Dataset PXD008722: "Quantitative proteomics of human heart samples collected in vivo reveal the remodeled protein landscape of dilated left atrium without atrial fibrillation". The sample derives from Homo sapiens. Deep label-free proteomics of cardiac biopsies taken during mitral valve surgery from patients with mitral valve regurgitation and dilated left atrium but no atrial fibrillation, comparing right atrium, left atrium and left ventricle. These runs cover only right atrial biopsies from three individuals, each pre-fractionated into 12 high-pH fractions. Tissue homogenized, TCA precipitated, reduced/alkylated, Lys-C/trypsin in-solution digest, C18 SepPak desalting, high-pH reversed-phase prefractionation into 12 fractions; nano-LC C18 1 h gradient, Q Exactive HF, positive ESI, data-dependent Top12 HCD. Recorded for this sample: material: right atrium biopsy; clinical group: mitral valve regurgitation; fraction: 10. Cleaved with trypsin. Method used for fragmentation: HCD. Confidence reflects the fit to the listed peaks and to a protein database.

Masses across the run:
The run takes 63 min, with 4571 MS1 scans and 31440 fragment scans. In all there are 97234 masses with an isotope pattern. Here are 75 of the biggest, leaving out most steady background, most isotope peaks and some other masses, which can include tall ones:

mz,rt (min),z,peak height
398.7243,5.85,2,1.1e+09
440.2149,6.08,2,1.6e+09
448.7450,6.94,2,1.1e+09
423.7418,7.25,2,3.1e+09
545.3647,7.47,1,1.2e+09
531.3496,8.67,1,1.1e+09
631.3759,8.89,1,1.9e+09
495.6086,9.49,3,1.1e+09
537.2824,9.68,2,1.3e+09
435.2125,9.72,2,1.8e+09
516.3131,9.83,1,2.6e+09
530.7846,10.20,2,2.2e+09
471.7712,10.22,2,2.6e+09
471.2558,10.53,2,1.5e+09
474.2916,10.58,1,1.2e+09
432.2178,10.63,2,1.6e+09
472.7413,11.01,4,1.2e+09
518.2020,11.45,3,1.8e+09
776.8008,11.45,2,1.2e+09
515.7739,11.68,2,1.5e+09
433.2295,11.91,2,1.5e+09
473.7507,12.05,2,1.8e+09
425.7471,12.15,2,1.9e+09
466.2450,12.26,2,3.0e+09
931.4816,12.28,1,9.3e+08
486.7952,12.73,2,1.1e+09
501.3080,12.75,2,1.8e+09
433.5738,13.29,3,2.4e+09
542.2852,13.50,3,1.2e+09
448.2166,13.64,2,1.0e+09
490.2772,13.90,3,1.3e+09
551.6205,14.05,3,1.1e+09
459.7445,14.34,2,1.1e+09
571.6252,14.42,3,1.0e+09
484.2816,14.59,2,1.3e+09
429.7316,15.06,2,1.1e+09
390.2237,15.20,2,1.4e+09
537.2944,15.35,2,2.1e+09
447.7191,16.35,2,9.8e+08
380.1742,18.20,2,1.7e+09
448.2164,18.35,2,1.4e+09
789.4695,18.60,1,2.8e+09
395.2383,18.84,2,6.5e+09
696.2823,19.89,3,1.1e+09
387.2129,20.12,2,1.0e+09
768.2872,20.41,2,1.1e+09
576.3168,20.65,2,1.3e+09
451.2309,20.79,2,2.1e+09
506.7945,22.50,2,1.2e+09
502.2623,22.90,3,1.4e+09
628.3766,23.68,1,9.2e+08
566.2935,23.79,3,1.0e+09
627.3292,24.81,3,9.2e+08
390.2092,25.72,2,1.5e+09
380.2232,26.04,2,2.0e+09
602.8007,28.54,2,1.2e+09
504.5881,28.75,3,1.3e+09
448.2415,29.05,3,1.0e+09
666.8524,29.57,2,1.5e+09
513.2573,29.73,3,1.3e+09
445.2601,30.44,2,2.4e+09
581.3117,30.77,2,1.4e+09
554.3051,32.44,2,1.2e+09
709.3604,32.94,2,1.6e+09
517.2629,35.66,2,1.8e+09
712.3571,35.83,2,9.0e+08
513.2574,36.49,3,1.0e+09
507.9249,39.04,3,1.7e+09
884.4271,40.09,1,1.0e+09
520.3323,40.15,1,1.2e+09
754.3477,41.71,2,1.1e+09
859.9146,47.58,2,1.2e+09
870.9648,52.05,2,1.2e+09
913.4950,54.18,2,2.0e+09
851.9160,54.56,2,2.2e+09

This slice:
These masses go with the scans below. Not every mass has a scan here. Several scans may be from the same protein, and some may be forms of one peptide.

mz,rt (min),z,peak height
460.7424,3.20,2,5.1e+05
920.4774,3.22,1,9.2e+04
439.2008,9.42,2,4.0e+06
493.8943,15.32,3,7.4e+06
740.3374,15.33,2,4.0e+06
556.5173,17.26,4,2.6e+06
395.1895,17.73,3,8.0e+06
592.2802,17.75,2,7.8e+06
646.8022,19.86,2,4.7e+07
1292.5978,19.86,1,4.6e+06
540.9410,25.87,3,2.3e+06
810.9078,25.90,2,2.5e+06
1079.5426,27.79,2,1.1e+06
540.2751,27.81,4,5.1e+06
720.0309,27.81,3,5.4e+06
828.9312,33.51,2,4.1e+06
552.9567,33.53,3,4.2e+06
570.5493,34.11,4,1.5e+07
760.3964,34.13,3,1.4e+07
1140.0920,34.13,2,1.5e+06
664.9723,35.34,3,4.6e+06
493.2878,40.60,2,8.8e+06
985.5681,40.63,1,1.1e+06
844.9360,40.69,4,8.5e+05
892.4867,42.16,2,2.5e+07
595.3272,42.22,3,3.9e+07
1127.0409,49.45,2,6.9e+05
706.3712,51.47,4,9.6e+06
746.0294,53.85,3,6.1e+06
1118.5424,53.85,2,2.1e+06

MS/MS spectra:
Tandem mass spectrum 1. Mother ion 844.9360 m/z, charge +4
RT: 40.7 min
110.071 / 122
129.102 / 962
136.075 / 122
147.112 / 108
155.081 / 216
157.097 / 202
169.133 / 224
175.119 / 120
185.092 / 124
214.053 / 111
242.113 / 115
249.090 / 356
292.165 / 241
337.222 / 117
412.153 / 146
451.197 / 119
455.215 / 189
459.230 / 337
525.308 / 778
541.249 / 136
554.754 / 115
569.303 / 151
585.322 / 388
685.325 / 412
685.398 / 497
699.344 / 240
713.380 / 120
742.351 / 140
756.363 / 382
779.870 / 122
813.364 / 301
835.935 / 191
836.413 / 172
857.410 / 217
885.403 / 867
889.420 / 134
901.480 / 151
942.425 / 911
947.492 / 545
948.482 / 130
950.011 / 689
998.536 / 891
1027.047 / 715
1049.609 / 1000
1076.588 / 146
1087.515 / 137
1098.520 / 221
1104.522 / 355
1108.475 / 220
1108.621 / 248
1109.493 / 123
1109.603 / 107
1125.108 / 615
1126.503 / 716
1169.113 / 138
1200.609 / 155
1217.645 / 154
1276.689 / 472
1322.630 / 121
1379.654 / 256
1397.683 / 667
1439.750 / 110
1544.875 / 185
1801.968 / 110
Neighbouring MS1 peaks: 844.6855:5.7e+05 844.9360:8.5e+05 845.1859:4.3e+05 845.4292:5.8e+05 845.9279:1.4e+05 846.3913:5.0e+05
Proposed sequence: RGSGTPEAEGPSPVGPPPC(cam)PSPTIPGPLPTPSRK with an M+2 precursor (0.90)
Fragment ions: 147.112: y1 | 685.398: y6 | 1049.609: y10 | 525.308: y10 2+ | 1544.875: y15 | 1801.968: y17 | 901.480: y17 2+ | 950.011: y18 2+ | 998.536: y19 2+ | 1027.047: y20 2+ | 1076.588: y21 2+ | 1125.108: y22 2+ | 459.230: b5 | 685.325: b7 | 756.363: b8 | 885.403: b9 | 942.425: b10 | 1126.503: b12 | 1322.630: b14 | 1379.654: b15 | 129.102: y1-H2O | 1109.493: b12-NH3 | 554.754: b12-H2O 2+ | 857.410: a9 | 1098.520: a12 | 155.081: internal GP | 157.097: internal VG | 185.092: internal PS | 242.113: internal GPS | 292.165: internal PPP

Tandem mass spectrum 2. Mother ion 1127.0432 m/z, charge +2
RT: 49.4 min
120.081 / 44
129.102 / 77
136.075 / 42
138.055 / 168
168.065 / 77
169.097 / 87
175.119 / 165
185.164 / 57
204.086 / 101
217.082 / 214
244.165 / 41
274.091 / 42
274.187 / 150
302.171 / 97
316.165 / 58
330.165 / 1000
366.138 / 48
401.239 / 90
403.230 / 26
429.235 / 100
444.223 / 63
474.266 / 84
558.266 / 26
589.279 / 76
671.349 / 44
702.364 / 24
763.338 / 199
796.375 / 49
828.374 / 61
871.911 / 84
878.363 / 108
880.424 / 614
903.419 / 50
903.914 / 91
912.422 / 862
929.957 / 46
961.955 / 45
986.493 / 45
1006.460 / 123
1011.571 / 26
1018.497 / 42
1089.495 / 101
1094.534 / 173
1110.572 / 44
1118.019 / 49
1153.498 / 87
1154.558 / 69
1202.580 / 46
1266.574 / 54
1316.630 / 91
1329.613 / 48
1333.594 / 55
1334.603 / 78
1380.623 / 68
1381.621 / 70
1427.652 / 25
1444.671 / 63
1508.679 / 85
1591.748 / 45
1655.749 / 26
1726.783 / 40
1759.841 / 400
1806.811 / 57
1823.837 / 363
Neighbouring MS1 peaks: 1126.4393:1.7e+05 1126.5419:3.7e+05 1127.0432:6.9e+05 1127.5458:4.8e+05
Proposed sequence: TDLVPAFQNLM(ox)KDC(cam)EAEVR with an M+1 precursor (0.99)
Fragment ions: 175.119: y1 | 274.187: y2 | 403.230: y3 | 474.266: y4 | 763.338: y6 | 878.363: y7 | 1006.460: y8 | 1153.498: y9 | 1266.574: y10 | 1380.623: y11 | 1508.679: y12 | 1655.749: y13 | 828.374: y13 2+ | 1726.783: y14 | 1823.837: y15 | 912.422: y15 2+ | 961.955: y16 2+ | 1018.497: y17 2+ | 217.082: b2 | 330.165: b3 | 429.235: b4 | 986.493: b9 | 1089.495: y9-CH4SO | 1202.580: y10-CH4SO | 1316.630: y11-CH4SO | 1591.748: y13-CH4SO | 796.375: y13-CH4SO 2+ | 1759.841: y15-CH4SO | 1806.811: y15-NH3 | 880.424: y15-CH4SO 2+ | 903.419: y15-H2O 2+ | 903.914: y15-NH3 2+ | 929.957: y16-CH4SO 2+ | 302.171: a3 | 401.239: a4 | 1094.534: p-CH4SO 2+ | 1118.019: p-NH3 2+ | 169.097: internal PA | 316.165: internal PAF | 444.223: internal PAFQ | 558.266: internal PAFQN | 671.349: internal PAFQNL | 120.081: imm F | 1381.621: y11 iso1

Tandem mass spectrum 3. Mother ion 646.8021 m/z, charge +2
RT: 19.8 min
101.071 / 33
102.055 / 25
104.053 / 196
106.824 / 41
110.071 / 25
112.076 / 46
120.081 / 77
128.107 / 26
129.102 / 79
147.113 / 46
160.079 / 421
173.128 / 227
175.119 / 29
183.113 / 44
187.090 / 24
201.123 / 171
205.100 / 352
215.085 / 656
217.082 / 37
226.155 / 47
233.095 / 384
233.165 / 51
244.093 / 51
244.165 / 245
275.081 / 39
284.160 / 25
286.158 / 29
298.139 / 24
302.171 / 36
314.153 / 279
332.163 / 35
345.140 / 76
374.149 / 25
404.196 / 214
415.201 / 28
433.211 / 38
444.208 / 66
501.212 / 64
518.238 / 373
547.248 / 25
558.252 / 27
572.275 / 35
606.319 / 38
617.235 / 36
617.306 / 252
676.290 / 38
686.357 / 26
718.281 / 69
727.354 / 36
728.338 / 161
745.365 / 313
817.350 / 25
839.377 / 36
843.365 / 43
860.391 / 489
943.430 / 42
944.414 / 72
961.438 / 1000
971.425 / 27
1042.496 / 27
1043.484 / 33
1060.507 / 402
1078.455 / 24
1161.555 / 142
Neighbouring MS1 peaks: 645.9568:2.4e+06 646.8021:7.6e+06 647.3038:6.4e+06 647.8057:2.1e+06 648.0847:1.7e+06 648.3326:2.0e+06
Proposed sequence: MTVTDQVNC(cam)PK (0.99)
Fragment ions: 147.113: y1 | 244.165: y2 | 404.196: y3 | 518.238: y4 | 617.306: y5 | 745.365: y6 | 860.391: y7 | 961.438: y8 | 1060.507: y9 | 1161.555: y10 | 233.095: b2 | 332.163: b3 | 433.211: b4 | 676.290: b6 | 129.102: y1-H2O | 226.155: y2-H2O | 501.212: y4-NH3 | 728.338: y6-NH3 | 843.365: y7-NH3 | 943.430: y8-H2O | 944.414: y8-NH3 | 1042.496: y9-H2O | 1043.484: y9-NH3 | 572.275: y10-H2O 2+ | 215.085: b2-H2O | 314.153: b3-H2O | 415.201: b4-H2O | 205.100: a2 | 173.128: internal TV-CO | 183.113: internal TV-H2O | 201.123: internal TV | 217.082: internal TD | 244.093: internal DQ | 275.081: internal NC(cam) | 284.160: internal TVT-H2O | 302.171: internal TVT | 345.140: internal TDQ | 374.149: internal VNC(cam) | 444.208: internal VTDQ | 101.071: imm Q | 104.053: imm M

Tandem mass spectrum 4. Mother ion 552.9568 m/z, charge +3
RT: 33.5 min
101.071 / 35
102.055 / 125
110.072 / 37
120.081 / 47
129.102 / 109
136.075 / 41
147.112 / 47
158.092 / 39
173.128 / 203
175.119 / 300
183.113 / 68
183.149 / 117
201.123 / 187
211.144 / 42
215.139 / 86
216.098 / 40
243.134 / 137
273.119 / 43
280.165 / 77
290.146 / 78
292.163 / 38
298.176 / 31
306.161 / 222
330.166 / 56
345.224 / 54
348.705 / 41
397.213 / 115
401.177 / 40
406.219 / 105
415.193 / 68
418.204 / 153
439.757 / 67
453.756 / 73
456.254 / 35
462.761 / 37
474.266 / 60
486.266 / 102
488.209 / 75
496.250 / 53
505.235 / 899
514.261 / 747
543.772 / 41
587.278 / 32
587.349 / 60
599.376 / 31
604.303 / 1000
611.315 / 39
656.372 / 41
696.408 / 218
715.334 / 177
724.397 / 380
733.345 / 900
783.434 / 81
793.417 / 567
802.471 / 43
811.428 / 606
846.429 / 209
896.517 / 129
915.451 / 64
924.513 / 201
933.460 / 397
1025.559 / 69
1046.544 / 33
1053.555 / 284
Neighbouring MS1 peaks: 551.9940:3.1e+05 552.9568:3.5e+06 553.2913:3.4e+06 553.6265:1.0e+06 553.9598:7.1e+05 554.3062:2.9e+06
Proposed sequence: EREVPISLEVSQDR (0.99)
Fragment ions: 175.119: y1 | 290.146: y2 | 418.204: y3 | 505.235: y4 | 604.303: y5 | 733.345: y6 | 846.429: y7 | 933.460: y8 | 1046.544: y9 | 415.193: b3 | 514.261: b4 | 611.315: b5 | 306.161: b5 2+ | 724.397: b6 | 811.428: b7 | 406.219: b7 2+ | 924.513: b8 | 462.761: b8 2+ | 1053.555: b9 | 158.092: y1-NH3 | 273.119: y2-NH3 | 401.177: y3-NH3 | 488.209: y4-NH3 | 587.278: y5-NH3 | 715.334: y6-H2O | 915.451: y8-H2O | 496.250: b4-H2O | 793.417: b7-H2O | 397.213: b7-H2O 2+ | 453.756: b8-H2O 2+ | 102.055: a1 | 486.266: a4 | 783.434: a7 | 896.517: a8 | 1025.559: a9 | 173.128: internal IS-CO | 183.113: internal IS-H2O | 183.149: internal PI-CO | 201.123: internal IS | 211.144: internal PI | 215.139: internal LE-CO | 216.098: internal SQ | 243.134: internal LE | 280.165: internal PIS-H2O | 298.176: internal PIS | 330.166: internal SLE | 101.071: imm Q

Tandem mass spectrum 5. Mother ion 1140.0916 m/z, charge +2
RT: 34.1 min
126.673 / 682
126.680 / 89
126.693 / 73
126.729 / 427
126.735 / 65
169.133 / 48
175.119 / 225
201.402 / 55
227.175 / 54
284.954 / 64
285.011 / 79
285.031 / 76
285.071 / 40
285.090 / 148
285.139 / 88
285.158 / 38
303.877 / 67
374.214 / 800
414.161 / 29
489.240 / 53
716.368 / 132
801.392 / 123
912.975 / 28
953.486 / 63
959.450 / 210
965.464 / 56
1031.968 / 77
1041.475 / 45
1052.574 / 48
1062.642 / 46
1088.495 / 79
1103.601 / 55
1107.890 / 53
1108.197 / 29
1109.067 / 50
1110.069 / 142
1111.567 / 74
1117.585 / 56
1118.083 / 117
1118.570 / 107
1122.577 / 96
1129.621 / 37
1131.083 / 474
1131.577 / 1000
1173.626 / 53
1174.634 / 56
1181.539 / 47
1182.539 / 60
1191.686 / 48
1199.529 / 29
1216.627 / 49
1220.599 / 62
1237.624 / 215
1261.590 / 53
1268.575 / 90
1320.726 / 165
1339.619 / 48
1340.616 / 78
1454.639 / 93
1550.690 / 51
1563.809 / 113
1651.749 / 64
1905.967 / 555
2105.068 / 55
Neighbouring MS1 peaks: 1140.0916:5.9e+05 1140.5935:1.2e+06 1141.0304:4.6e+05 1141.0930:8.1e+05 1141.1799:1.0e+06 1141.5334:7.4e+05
Proposed sequence: ILISLATGHREEGGENLDQAR (0.90)
Fragment ions: 175.119: y1 | 374.214: y3 | 489.240: y4 | 716.368: y6 | 959.450: y9 | 1088.495: y10 | 227.175: b2 | 1062.642: b10 | 1191.686: b11 | 1320.726: b12 | 1563.809: b15 | 1905.967: b18 | 953.486: b18 2+ | 2105.068: b20 | 1199.529: y11-H2O | 1550.690: y14-NH3 | 1651.749: y15-NH3 | 1131.083: p-H2O 2+ | 1131.577: p-NH3 2+

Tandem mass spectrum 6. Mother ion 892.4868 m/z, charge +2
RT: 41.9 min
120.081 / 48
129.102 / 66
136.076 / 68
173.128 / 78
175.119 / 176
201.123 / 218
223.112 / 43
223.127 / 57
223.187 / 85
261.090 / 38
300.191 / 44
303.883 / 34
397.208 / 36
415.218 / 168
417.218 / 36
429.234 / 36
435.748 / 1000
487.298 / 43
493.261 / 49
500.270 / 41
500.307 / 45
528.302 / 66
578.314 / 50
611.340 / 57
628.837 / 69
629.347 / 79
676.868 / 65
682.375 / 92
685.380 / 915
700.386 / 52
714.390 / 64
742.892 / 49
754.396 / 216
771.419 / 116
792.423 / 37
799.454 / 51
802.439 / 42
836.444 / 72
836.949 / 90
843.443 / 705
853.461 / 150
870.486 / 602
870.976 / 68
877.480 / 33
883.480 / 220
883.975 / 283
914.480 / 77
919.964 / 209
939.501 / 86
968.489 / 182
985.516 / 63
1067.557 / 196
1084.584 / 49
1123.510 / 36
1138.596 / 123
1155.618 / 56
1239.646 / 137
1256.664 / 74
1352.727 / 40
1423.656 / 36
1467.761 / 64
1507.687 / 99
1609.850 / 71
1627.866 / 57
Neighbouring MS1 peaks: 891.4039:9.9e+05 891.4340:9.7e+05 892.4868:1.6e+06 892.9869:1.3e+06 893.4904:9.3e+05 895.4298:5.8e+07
Proposed sequence: SLVDLTAVDVPTRQNR (0.99)
Fragment ions: 175.119: y1 | 417.218: y3 | 771.419: y6 | 870.486: y7 | 985.516: y8 | 493.261: y8 2+ | 1084.584: y9 | 1155.618: y10 | 578.314: y10 2+ | 1256.664: y11 | 628.837: y11 2+ | 685.380: y12 2+ | 742.892: y13 2+ | 792.423: y14 2+ | 201.123: b2 | 300.191: b3 | 415.218: b4 | 528.302: b5 | 629.347: b6 | 700.386: b7 | 799.454: b8 | 914.480: b9 | 1609.850: b15 | 754.396: y6-NH3 | 853.461: y7-NH3 | 968.489: y8-NH3 | 1067.557: y9-NH3 | 1138.596: y10-NH3 | 1239.646: y11-NH3 | 1352.727: y12-NH3 | 676.868: y12-NH3 2+ | 1467.761: y13-NH3 | 397.208: b4-H2O | 611.340: b6-H2O | 682.375: b7-H2O | 173.128: a2 | 500.307: a5 | 883.480: p-H2O 2+ | 883.975: p-NH3 2+ | 429.234: internal VDLT

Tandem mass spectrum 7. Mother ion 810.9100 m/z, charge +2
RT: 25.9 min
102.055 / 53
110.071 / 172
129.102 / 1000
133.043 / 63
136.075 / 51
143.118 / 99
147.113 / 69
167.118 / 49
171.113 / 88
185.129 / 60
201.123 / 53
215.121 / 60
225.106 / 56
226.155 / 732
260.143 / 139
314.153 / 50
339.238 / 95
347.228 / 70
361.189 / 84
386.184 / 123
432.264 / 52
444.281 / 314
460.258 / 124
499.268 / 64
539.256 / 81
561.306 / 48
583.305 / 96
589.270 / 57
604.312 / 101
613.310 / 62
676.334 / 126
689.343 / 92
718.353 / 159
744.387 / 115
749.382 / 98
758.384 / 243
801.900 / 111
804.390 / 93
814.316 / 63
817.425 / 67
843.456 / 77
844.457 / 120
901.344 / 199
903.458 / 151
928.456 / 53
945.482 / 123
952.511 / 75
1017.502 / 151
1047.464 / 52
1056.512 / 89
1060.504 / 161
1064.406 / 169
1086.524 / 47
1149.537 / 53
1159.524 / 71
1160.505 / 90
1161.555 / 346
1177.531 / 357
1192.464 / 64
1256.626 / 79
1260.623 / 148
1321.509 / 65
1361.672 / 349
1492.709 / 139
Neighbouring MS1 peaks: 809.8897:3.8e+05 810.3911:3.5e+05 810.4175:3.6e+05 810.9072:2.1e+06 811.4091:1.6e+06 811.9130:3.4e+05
Proposed sequence: KMTVTDQVNC(cam)PKLS (0.99)
Fragment ions: 347.228: y3 | 444.281: y4 | 604.312: y5 | 718.353: y6 | 817.425: y7 | 945.482: y8 | 1060.504: y9 | 1161.555: y10 | 1260.623: y11 | 1361.672: y12 | 1492.709: y13 | 260.143: b2 | 361.189: b3 | 460.258: b4 | 561.306: b5 | 676.334: b6 | 804.390: b7 | 903.458: b8 | 1017.502: b9 | 1177.531: b10 | 589.270: b10 2+ | 758.384: b13 2+ | 201.123: y2-H2O | 928.456: y8-NH3 | 1159.524: b10-H2O | 1160.505: b10-NH3 | 749.382: b13-H2O 2+ | 432.264: a4 | 1149.537: a10 | 801.900: p-H2O 2+ | 226.155: internal PK | 339.238: internal PKL | 386.184: internal C(cam)PK | 499.268: internal C(cam)PKL | 133.043: imm C(cam)

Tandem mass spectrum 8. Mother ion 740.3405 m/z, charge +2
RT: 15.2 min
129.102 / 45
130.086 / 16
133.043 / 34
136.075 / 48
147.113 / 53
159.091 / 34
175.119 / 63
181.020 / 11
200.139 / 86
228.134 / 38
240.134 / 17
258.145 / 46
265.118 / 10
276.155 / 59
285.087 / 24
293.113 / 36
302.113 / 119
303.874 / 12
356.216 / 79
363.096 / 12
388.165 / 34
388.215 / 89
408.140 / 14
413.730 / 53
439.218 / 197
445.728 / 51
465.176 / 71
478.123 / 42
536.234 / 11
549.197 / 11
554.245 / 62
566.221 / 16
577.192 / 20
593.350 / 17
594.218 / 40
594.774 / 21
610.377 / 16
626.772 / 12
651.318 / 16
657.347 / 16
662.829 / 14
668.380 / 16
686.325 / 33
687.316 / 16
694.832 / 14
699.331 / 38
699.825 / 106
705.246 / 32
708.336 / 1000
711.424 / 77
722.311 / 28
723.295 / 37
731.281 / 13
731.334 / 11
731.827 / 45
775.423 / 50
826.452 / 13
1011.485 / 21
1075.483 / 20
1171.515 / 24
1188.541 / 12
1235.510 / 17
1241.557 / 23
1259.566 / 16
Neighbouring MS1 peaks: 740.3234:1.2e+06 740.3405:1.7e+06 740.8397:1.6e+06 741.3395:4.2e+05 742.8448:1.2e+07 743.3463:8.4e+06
Proposed sequence: NLC(cam)SDDTPM(ox)VRR (0.90)
Fragment ions: 175.119: y1 | 775.423: y6 | 388.215: y6 2+ | 445.728: y7 2+ | 626.772: y10 2+ | 228.134: b2 | 388.165: b3 | 705.246: b6 | 610.377: y5-CH4SO | 657.347: y5-NH3 | 711.424: y6-CH4SO | 356.216: y6-CH4SO 2+ | 826.452: y7-CH4SO | 413.730: y7-CH4SO 2+ | 1075.483: y9-NH3 | 1188.541: y10-CH4SO | 1235.510: y10-NH3 | 594.774: y10-CH4SO 2+ | 1241.557: b11-CH4SO | 200.139: a2 | 708.336: p-CH4SO 2+ | 731.334: p-H2O 2+ | 731.827: p-NH3 2+ | 133.043: imm C(cam)

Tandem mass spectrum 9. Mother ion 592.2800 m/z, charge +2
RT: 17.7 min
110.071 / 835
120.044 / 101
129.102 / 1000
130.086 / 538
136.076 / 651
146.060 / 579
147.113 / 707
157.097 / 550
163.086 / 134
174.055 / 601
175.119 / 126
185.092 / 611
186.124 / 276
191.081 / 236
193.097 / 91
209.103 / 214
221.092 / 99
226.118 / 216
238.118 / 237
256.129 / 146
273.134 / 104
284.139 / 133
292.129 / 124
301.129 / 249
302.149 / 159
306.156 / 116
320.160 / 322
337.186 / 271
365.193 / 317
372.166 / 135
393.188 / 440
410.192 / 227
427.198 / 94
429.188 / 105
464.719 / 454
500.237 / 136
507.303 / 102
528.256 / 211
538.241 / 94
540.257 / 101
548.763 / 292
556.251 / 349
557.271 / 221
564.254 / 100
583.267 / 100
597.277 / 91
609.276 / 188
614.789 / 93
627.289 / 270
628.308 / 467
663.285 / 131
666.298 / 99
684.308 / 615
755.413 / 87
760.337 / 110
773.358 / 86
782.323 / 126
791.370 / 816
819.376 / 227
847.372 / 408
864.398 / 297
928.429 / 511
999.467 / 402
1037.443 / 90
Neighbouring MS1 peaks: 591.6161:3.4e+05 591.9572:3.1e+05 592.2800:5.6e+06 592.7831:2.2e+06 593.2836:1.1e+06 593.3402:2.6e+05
Proposed sequence: SPAHYAGYW(kyn)K (0.90)
Fragment ions: 147.113: y1 | 337.186: y2 | 557.271: y4 | 628.308: y5 | 791.370: y6 | 928.429: y7 | 464.719: y7 2+ | 999.467: y8 | 500.237: y8 2+ | 548.763: y9 2+ | 185.092: b2 | 256.129: b3 | 393.188: b4 | 556.251: b5 | 627.289: b6 | 684.308: b7 | 847.372: b8 | 1037.443: b9 | 129.102: y1-H2O | 130.086: y1-NH3 | 320.160: y2-NH3 | 238.118: b3-H2O | 538.241: b5-H2O | 609.276: b6-H2O | 666.298: b7-H2O | 157.097: a2 | 365.193: a4 | 528.256: a5 | 819.376: a8 | 193.097: internal GY-CO | 209.103: internal AH | 221.092: internal GY | 273.134: internal HY-CO | 292.129: internal YAG | 301.129: internal HY | 306.156: internal PAH | 372.166: internal AHY | 429.188: internal HYAG | 540.257: internal PAHYA | 597.277: internal PAHYAG | 110.071: imm H | 136.076: imm Y

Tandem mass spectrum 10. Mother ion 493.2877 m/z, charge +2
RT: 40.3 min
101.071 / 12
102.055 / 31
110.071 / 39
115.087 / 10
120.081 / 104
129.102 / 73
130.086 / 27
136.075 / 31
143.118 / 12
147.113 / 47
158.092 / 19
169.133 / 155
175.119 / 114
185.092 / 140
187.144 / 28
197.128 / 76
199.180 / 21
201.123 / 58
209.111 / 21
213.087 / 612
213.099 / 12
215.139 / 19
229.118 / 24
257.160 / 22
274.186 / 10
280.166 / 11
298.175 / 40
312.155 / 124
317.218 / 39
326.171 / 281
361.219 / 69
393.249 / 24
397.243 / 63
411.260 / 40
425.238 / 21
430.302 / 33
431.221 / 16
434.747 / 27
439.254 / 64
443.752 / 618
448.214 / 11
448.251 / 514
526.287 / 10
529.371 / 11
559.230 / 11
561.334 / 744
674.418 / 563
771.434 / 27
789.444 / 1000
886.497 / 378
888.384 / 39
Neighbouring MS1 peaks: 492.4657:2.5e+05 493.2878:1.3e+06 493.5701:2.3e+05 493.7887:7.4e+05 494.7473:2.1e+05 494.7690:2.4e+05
Proposed sequence: VPDILSSVR (0.99)
Fragment ions: 175.119: y1 | 274.186: y2 | 361.219: y3 | 448.251: y4 | 561.334: y5 | 674.418: y6 | 789.444: y7 | 886.497: y8 | 443.752: y8 2+ | 197.128: b2 | 312.155: b3 | 425.238: b4 | 158.092: y1-NH3 | 257.160: y2-NH3 | 431.221: y4-NH3 | 771.434: y7-H2O | 434.747: y8-H2O 2+ | 169.133: a2 | 397.243: a4 | 185.092: internal PD-CO | 201.123: internal LS | 213.087: internal PD | 229.118: internal DI | 326.171: internal PDI | 439.254: internal PDIL | 526.287: internal PDILS

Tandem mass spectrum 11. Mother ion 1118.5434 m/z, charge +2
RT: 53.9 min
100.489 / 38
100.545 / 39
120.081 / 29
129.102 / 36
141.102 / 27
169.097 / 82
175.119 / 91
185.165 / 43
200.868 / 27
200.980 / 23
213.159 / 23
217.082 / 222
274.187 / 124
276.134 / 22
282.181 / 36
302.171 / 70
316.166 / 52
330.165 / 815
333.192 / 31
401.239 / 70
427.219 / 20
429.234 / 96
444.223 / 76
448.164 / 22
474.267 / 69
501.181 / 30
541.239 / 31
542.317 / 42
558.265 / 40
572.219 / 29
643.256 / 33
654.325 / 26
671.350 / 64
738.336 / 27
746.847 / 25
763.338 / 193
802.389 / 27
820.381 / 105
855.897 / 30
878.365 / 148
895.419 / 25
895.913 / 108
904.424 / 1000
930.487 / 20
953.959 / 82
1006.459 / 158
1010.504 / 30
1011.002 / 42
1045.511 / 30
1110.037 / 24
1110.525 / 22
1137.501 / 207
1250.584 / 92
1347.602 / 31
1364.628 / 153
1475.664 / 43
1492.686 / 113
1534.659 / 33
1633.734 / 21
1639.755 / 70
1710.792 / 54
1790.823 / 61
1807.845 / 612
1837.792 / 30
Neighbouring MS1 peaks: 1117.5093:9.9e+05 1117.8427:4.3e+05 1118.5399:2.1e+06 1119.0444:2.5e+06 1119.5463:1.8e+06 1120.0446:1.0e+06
Proposed sequence: TDLVPAFQNLMKDC(cam)EAEVR (0.99)
Fragment ions: 175.119: y1 | 274.187: y2 | 474.267: y4 | 763.338: y6 | 878.365: y7 | 1006.459: y8 | 1137.501: y9 | 1250.584: y10 | 1364.628: y11 | 1492.686: y12 | 746.847: y12 2+ | 1639.755: y13 | 820.381: y13 2+ | 1710.792: y14 | 855.897: y14 2+ | 1807.845: y15 | 904.424: y15 2+ | 953.959: y16 2+ | 1010.504: y17 2+ | 217.082: b2 | 330.165: b3 | 429.234: b4 | 1347.602: y11-NH3 | 1475.664: y12-NH3 | 738.336: y12-NH3 2+ | 1790.823: y15-NH3 | 895.419: y15-H2O 2+ | 895.913: y15-NH3 2+ | 671.350: b12-NH3 2+ | 302.171: a3 | 401.239: a4 | 141.102: internal PA-CO | 169.097: internal PA | 185.165: internal LV-CO | 213.159: internal LV | 276.134: internal FQ | 316.166: internal PAF | 444.223: internal PAFQ | 558.265: internal PAFQN | 120.081: imm F | 1011.002: y17 2+ iso1

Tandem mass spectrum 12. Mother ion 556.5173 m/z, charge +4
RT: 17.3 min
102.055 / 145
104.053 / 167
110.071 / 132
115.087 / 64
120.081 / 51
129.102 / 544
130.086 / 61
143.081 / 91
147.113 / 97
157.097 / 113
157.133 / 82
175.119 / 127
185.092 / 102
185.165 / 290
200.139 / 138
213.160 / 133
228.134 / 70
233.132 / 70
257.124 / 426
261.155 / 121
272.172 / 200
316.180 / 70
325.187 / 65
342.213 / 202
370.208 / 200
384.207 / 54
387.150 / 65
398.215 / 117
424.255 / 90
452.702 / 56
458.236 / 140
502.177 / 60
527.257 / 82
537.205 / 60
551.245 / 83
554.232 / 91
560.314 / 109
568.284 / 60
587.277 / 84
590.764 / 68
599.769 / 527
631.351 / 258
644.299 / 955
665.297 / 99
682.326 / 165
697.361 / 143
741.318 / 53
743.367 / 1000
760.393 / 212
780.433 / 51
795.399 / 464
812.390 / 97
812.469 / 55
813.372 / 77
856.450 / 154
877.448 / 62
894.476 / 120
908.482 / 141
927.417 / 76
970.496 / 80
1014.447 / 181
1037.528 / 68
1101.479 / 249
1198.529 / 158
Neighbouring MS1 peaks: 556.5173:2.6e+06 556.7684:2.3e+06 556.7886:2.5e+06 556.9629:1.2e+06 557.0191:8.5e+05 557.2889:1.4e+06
Proposed sequence: IVKPNNNNMPSSDDGLEHNK (0.99)
Fragment ions: 147.113: y1 | 261.155: y2 | 398.215: y3 | 527.257: y4 | 697.361: y6 | 812.390: y7 | 927.417: y8 | 1014.447: y9 | 1101.479: y10 | 551.245: y10 2+ | 1198.529: y11 | 599.769: y11 2+ | 213.160: b2 | 780.433: b7 | 894.476: b8 | 129.102: y1-H2O | 130.086: y1-NH3 | 590.764: y11-H2O 2+ | 325.187: b6-NH3 2+ | 877.448: b8-NH3 | 185.165: a2 | 387.150: internal PSSD | 502.177: internal PSSDD | 554.232: internal PNNNN | 102.055: imm E | 104.053: imm M | 110.071: imm H

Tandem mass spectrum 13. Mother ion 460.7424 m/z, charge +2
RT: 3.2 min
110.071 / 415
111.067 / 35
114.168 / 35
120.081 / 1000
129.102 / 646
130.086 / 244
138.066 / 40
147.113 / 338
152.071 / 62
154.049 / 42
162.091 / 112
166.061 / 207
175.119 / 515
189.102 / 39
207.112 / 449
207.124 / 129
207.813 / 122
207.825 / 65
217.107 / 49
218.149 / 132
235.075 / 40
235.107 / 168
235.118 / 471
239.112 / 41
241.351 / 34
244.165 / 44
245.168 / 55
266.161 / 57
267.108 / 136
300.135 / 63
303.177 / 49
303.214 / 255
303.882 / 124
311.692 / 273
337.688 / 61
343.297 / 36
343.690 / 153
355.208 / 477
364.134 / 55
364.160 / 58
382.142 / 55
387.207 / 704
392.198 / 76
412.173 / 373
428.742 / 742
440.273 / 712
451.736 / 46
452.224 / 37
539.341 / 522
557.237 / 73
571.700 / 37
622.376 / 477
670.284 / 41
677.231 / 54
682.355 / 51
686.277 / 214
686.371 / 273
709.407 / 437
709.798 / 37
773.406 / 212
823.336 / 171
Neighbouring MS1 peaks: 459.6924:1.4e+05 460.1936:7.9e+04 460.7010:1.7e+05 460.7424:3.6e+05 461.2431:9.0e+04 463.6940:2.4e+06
Proposed sequence: FSM(ox)VHKR (0.99)
Fragment ions: 175.119: y1 | 303.214: y2 | 440.273: y3 | 539.341: y4 | 686.371: y5 | 343.690: y5 2+ | 773.406: y6 | 387.207: y6 2+ | 235.107: b2 | 382.142: b3 | 622.376: y5-CH4SO | 311.692: y5-CH4SO 2+ | 709.407: y6-CH4SO | 355.208: y6-CH4SO 2+ | 364.134: b3-H2O | 207.112: a2 | 428.742: p-CH4SO 2+ | 451.736: p-H2O 2+ | 452.224: p-NH3 2+ | 235.075: internal SM(ox) | 266.161: internal HK | 110.071: imm H | 120.081: imm F

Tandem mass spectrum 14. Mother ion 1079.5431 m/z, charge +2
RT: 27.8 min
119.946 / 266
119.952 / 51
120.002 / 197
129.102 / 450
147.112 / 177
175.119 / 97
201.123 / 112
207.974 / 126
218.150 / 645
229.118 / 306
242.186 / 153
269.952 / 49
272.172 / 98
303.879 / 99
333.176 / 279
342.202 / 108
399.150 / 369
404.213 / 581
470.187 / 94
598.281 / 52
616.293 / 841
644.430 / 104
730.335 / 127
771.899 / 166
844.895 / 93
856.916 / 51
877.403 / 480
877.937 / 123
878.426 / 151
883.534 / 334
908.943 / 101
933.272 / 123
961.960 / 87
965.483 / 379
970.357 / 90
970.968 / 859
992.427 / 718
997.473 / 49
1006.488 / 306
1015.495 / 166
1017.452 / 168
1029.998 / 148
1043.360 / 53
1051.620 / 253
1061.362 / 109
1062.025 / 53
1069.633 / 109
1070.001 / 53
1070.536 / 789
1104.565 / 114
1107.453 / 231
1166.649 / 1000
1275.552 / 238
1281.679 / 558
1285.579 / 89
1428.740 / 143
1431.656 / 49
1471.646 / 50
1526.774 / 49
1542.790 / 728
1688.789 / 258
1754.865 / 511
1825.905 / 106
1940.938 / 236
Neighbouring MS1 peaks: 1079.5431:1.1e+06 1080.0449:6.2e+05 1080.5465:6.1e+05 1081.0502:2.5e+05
Proposed sequence: VELKGTVRPAN(deam)DFNPDADAK (0.99)
Fragment ions: 147.112: y1 | 218.150: y2 | 333.176: y3 | 404.213: y4 | 616.293: y6 | 730.335: y7 | 877.403: y8 | 992.427: y9 | 1107.453: y10 | 1275.552: y12 | 1431.656: y13 | 1688.789: y16 | 844.895: y16 2+ | 908.943: y17 2+ | 965.483: y18 2+ | 1029.998: y19 2+ | 229.118: b2 | 342.202: b3 | 883.534: b8 | 1051.620: b10 | 1166.649: b11 | 1281.679: b12 | 1428.740: b13 | 1542.790: b14 | 771.899: b14 2+ | 1754.865: b16 | 877.937: b16 2+ | 1825.905: b17 | 1940.938: b18 | 970.968: b18 2+ | 1006.488: b19 2+ | 129.102: y1-H2O | 598.281: y6-H2O | 961.960: b18-H2O 2+ | 997.473: b19-H2O 2+ | 201.123: a2 | 1070.536: p-H2O 2+ | 242.186: internal LK | 399.150: internal PAN(deam)D | 470.187: internal PDADA

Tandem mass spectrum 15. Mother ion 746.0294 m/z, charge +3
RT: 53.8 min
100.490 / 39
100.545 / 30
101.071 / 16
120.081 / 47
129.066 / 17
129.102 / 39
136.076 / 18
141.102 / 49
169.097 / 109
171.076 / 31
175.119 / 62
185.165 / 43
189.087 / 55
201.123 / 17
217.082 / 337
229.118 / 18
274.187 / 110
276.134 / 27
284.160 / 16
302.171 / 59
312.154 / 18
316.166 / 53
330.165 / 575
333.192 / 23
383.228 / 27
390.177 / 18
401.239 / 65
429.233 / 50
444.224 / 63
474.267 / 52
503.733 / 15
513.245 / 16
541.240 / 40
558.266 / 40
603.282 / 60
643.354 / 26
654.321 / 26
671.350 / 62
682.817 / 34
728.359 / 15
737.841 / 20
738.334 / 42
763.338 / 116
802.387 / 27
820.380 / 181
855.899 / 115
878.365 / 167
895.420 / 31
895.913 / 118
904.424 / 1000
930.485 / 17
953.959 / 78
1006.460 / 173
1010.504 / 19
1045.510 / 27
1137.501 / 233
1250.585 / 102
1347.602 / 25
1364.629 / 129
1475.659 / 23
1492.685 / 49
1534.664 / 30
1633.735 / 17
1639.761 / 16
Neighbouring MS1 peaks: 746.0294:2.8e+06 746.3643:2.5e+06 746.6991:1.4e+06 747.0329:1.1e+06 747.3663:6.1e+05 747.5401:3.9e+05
Same neutral mass as scan 11, in a different charge state and at about the same time. The peaks in common include that scan's y11, y12, y13, y13 2+, y14 2+, y15 2+, y16 2+ and y17 2+.
Proposed sequence: TDLVPAFQNLMKDC(cam)EAEVR (0.99)
Fragment ions: 175.119: y1 | 274.187: y2 | 474.267: y4 | 763.338: y6 | 878.365: y7 | 1006.460: y8 | 503.733: y8 2+ | 1137.501: y9 | 1250.585: y10 | 1364.629: y11 | 682.817: y11 2+ | 1492.685: y12 | 1639.761: y13 | 820.380: y13 2+ | 855.899: y14 2+ | 904.424: y15 2+ | 953.959: y16 2+ | 1010.504: y17 2+ | 217.082: b2 | 330.165: b3 | 429.233: b4 | 1347.602: y11-NH3 | 1475.659: y12-NH3 | 737.841: y12-H2O 2+ | 738.334: y12-NH3 2+ | 895.420: y15-H2O 2+ | 895.913: y15-NH3 2+ | 312.154: b3-H2O | 671.350: b12-NH3 2+ | 189.087: a2 | 302.171: a3 | 401.239: a4 | 141.102: internal PA-CO | 169.097: internal PA | 201.123: internal DL-CO | 229.118: internal DL | 276.134: internal FQ | 316.166: internal PAF | 390.177: internal FQN | 444.224: internal PAFQ | 558.266: internal PAFQN | 101.071: imm Q | 120.081: imm F

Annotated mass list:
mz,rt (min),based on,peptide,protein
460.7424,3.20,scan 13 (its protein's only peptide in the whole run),FSM(ox)VHKR,NCLN (rests on one peptide)
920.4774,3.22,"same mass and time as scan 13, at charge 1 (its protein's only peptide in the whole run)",FSM(ox)VHKR,NCLN (rests on one peptide)
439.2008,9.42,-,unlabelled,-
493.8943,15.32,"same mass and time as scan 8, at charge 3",NLC(cam)SDDTPM(ox)VRR,PPP2R1A
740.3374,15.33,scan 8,NLC(cam)SDDTPM(ox)VRR,PPP2R1A
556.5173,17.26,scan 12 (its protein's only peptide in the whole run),IVKPNNNNMPSSDDGLEHNK,CHRM2 (rests on one peptide)
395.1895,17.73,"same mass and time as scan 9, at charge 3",SPAHYAGYW(kyn)K,ECI1
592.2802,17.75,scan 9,SPAHYAGYW(kyn)K,ECI1
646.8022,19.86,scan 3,MTVTDQVNC(cam)PK,APOD
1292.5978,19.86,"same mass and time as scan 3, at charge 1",MTVTDQVNC(cam)PK,APOD
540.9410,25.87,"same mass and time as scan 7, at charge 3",KMTVTDQVNC(cam)PKLS,APOD
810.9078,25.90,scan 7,KMTVTDQVNC(cam)PKLS,APOD
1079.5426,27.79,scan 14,VELKGTVRPAN(deam)DFNPDADAK,ANXA6
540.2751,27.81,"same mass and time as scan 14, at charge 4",VELKGTVRPAN(deam)DFNPDADAK,ANXA6
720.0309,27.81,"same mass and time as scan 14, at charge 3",VELKGTVRPAN(deam)DFNPDADAK,ANXA6
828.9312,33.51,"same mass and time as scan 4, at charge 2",EREVPISLEVSQDR,SYNM
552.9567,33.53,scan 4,EREVPISLEVSQDR,SYNM
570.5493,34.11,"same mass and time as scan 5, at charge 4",ILISLATGHREEGGENLDQAR,ANXA6
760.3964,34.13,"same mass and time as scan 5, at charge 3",ILISLATGHREEGGENLDQAR,ANXA6
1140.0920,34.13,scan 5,ILISLATGHREEGGENLDQAR,ANXA6
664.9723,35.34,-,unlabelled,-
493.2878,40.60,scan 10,VPDILSSVR,CAMK2B
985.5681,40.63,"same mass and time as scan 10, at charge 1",VPDILSSVR,CAMK2B
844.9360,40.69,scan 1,RGSGTPEAEGPSPVGPPPC(cam)PSPTIPGPLPTPSRK with an M+2 precursor,CAMK2B
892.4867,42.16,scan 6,SLVDLTAVDVPTRQNR,NDUFS3
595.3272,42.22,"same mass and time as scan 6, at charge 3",SLVDLTAVDVPTRQNR,NDUFS3
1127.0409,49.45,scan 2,TDLVPAFQNLM(ox)KDC(cam)EAEVR with an M+1 precursor,PPP2R1A
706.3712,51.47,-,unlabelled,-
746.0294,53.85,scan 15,TDLVPAFQNLMKDC(cam)EAEVR,PPP2R1A
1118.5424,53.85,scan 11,TDLVPAFQNLMKDC(cam)EAEVR,PPP2R1A

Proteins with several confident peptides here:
- Scans 1 and 10: 2 peptides of Calcium/calmodulin-dependent protein kinase type II subunit beta (CAMK2B, Q13554). These scans cover residues 412-420 and 502-535 of its 666 residues.
- Scans 2, 8, 11 and 15: 2 peptides of Serine/threonine-protein phosphatase 2A 65 kDa regulatory subunit A alpha isoform (PPP2R1A, P30153). These scans cover residues 172-183 and 281-299 of its 589 residues.
- Scans 3 and 7: 2 peptides of Apolipoprotein D (APOD, P05090). These scans cover residues 176-189 of its 189 residues.
- Scans 5 and 14: 2 peptides of Annexin A6 (ANXA6, P08133). These scans cover residues 351-370 and 500-520 of its 673 residues.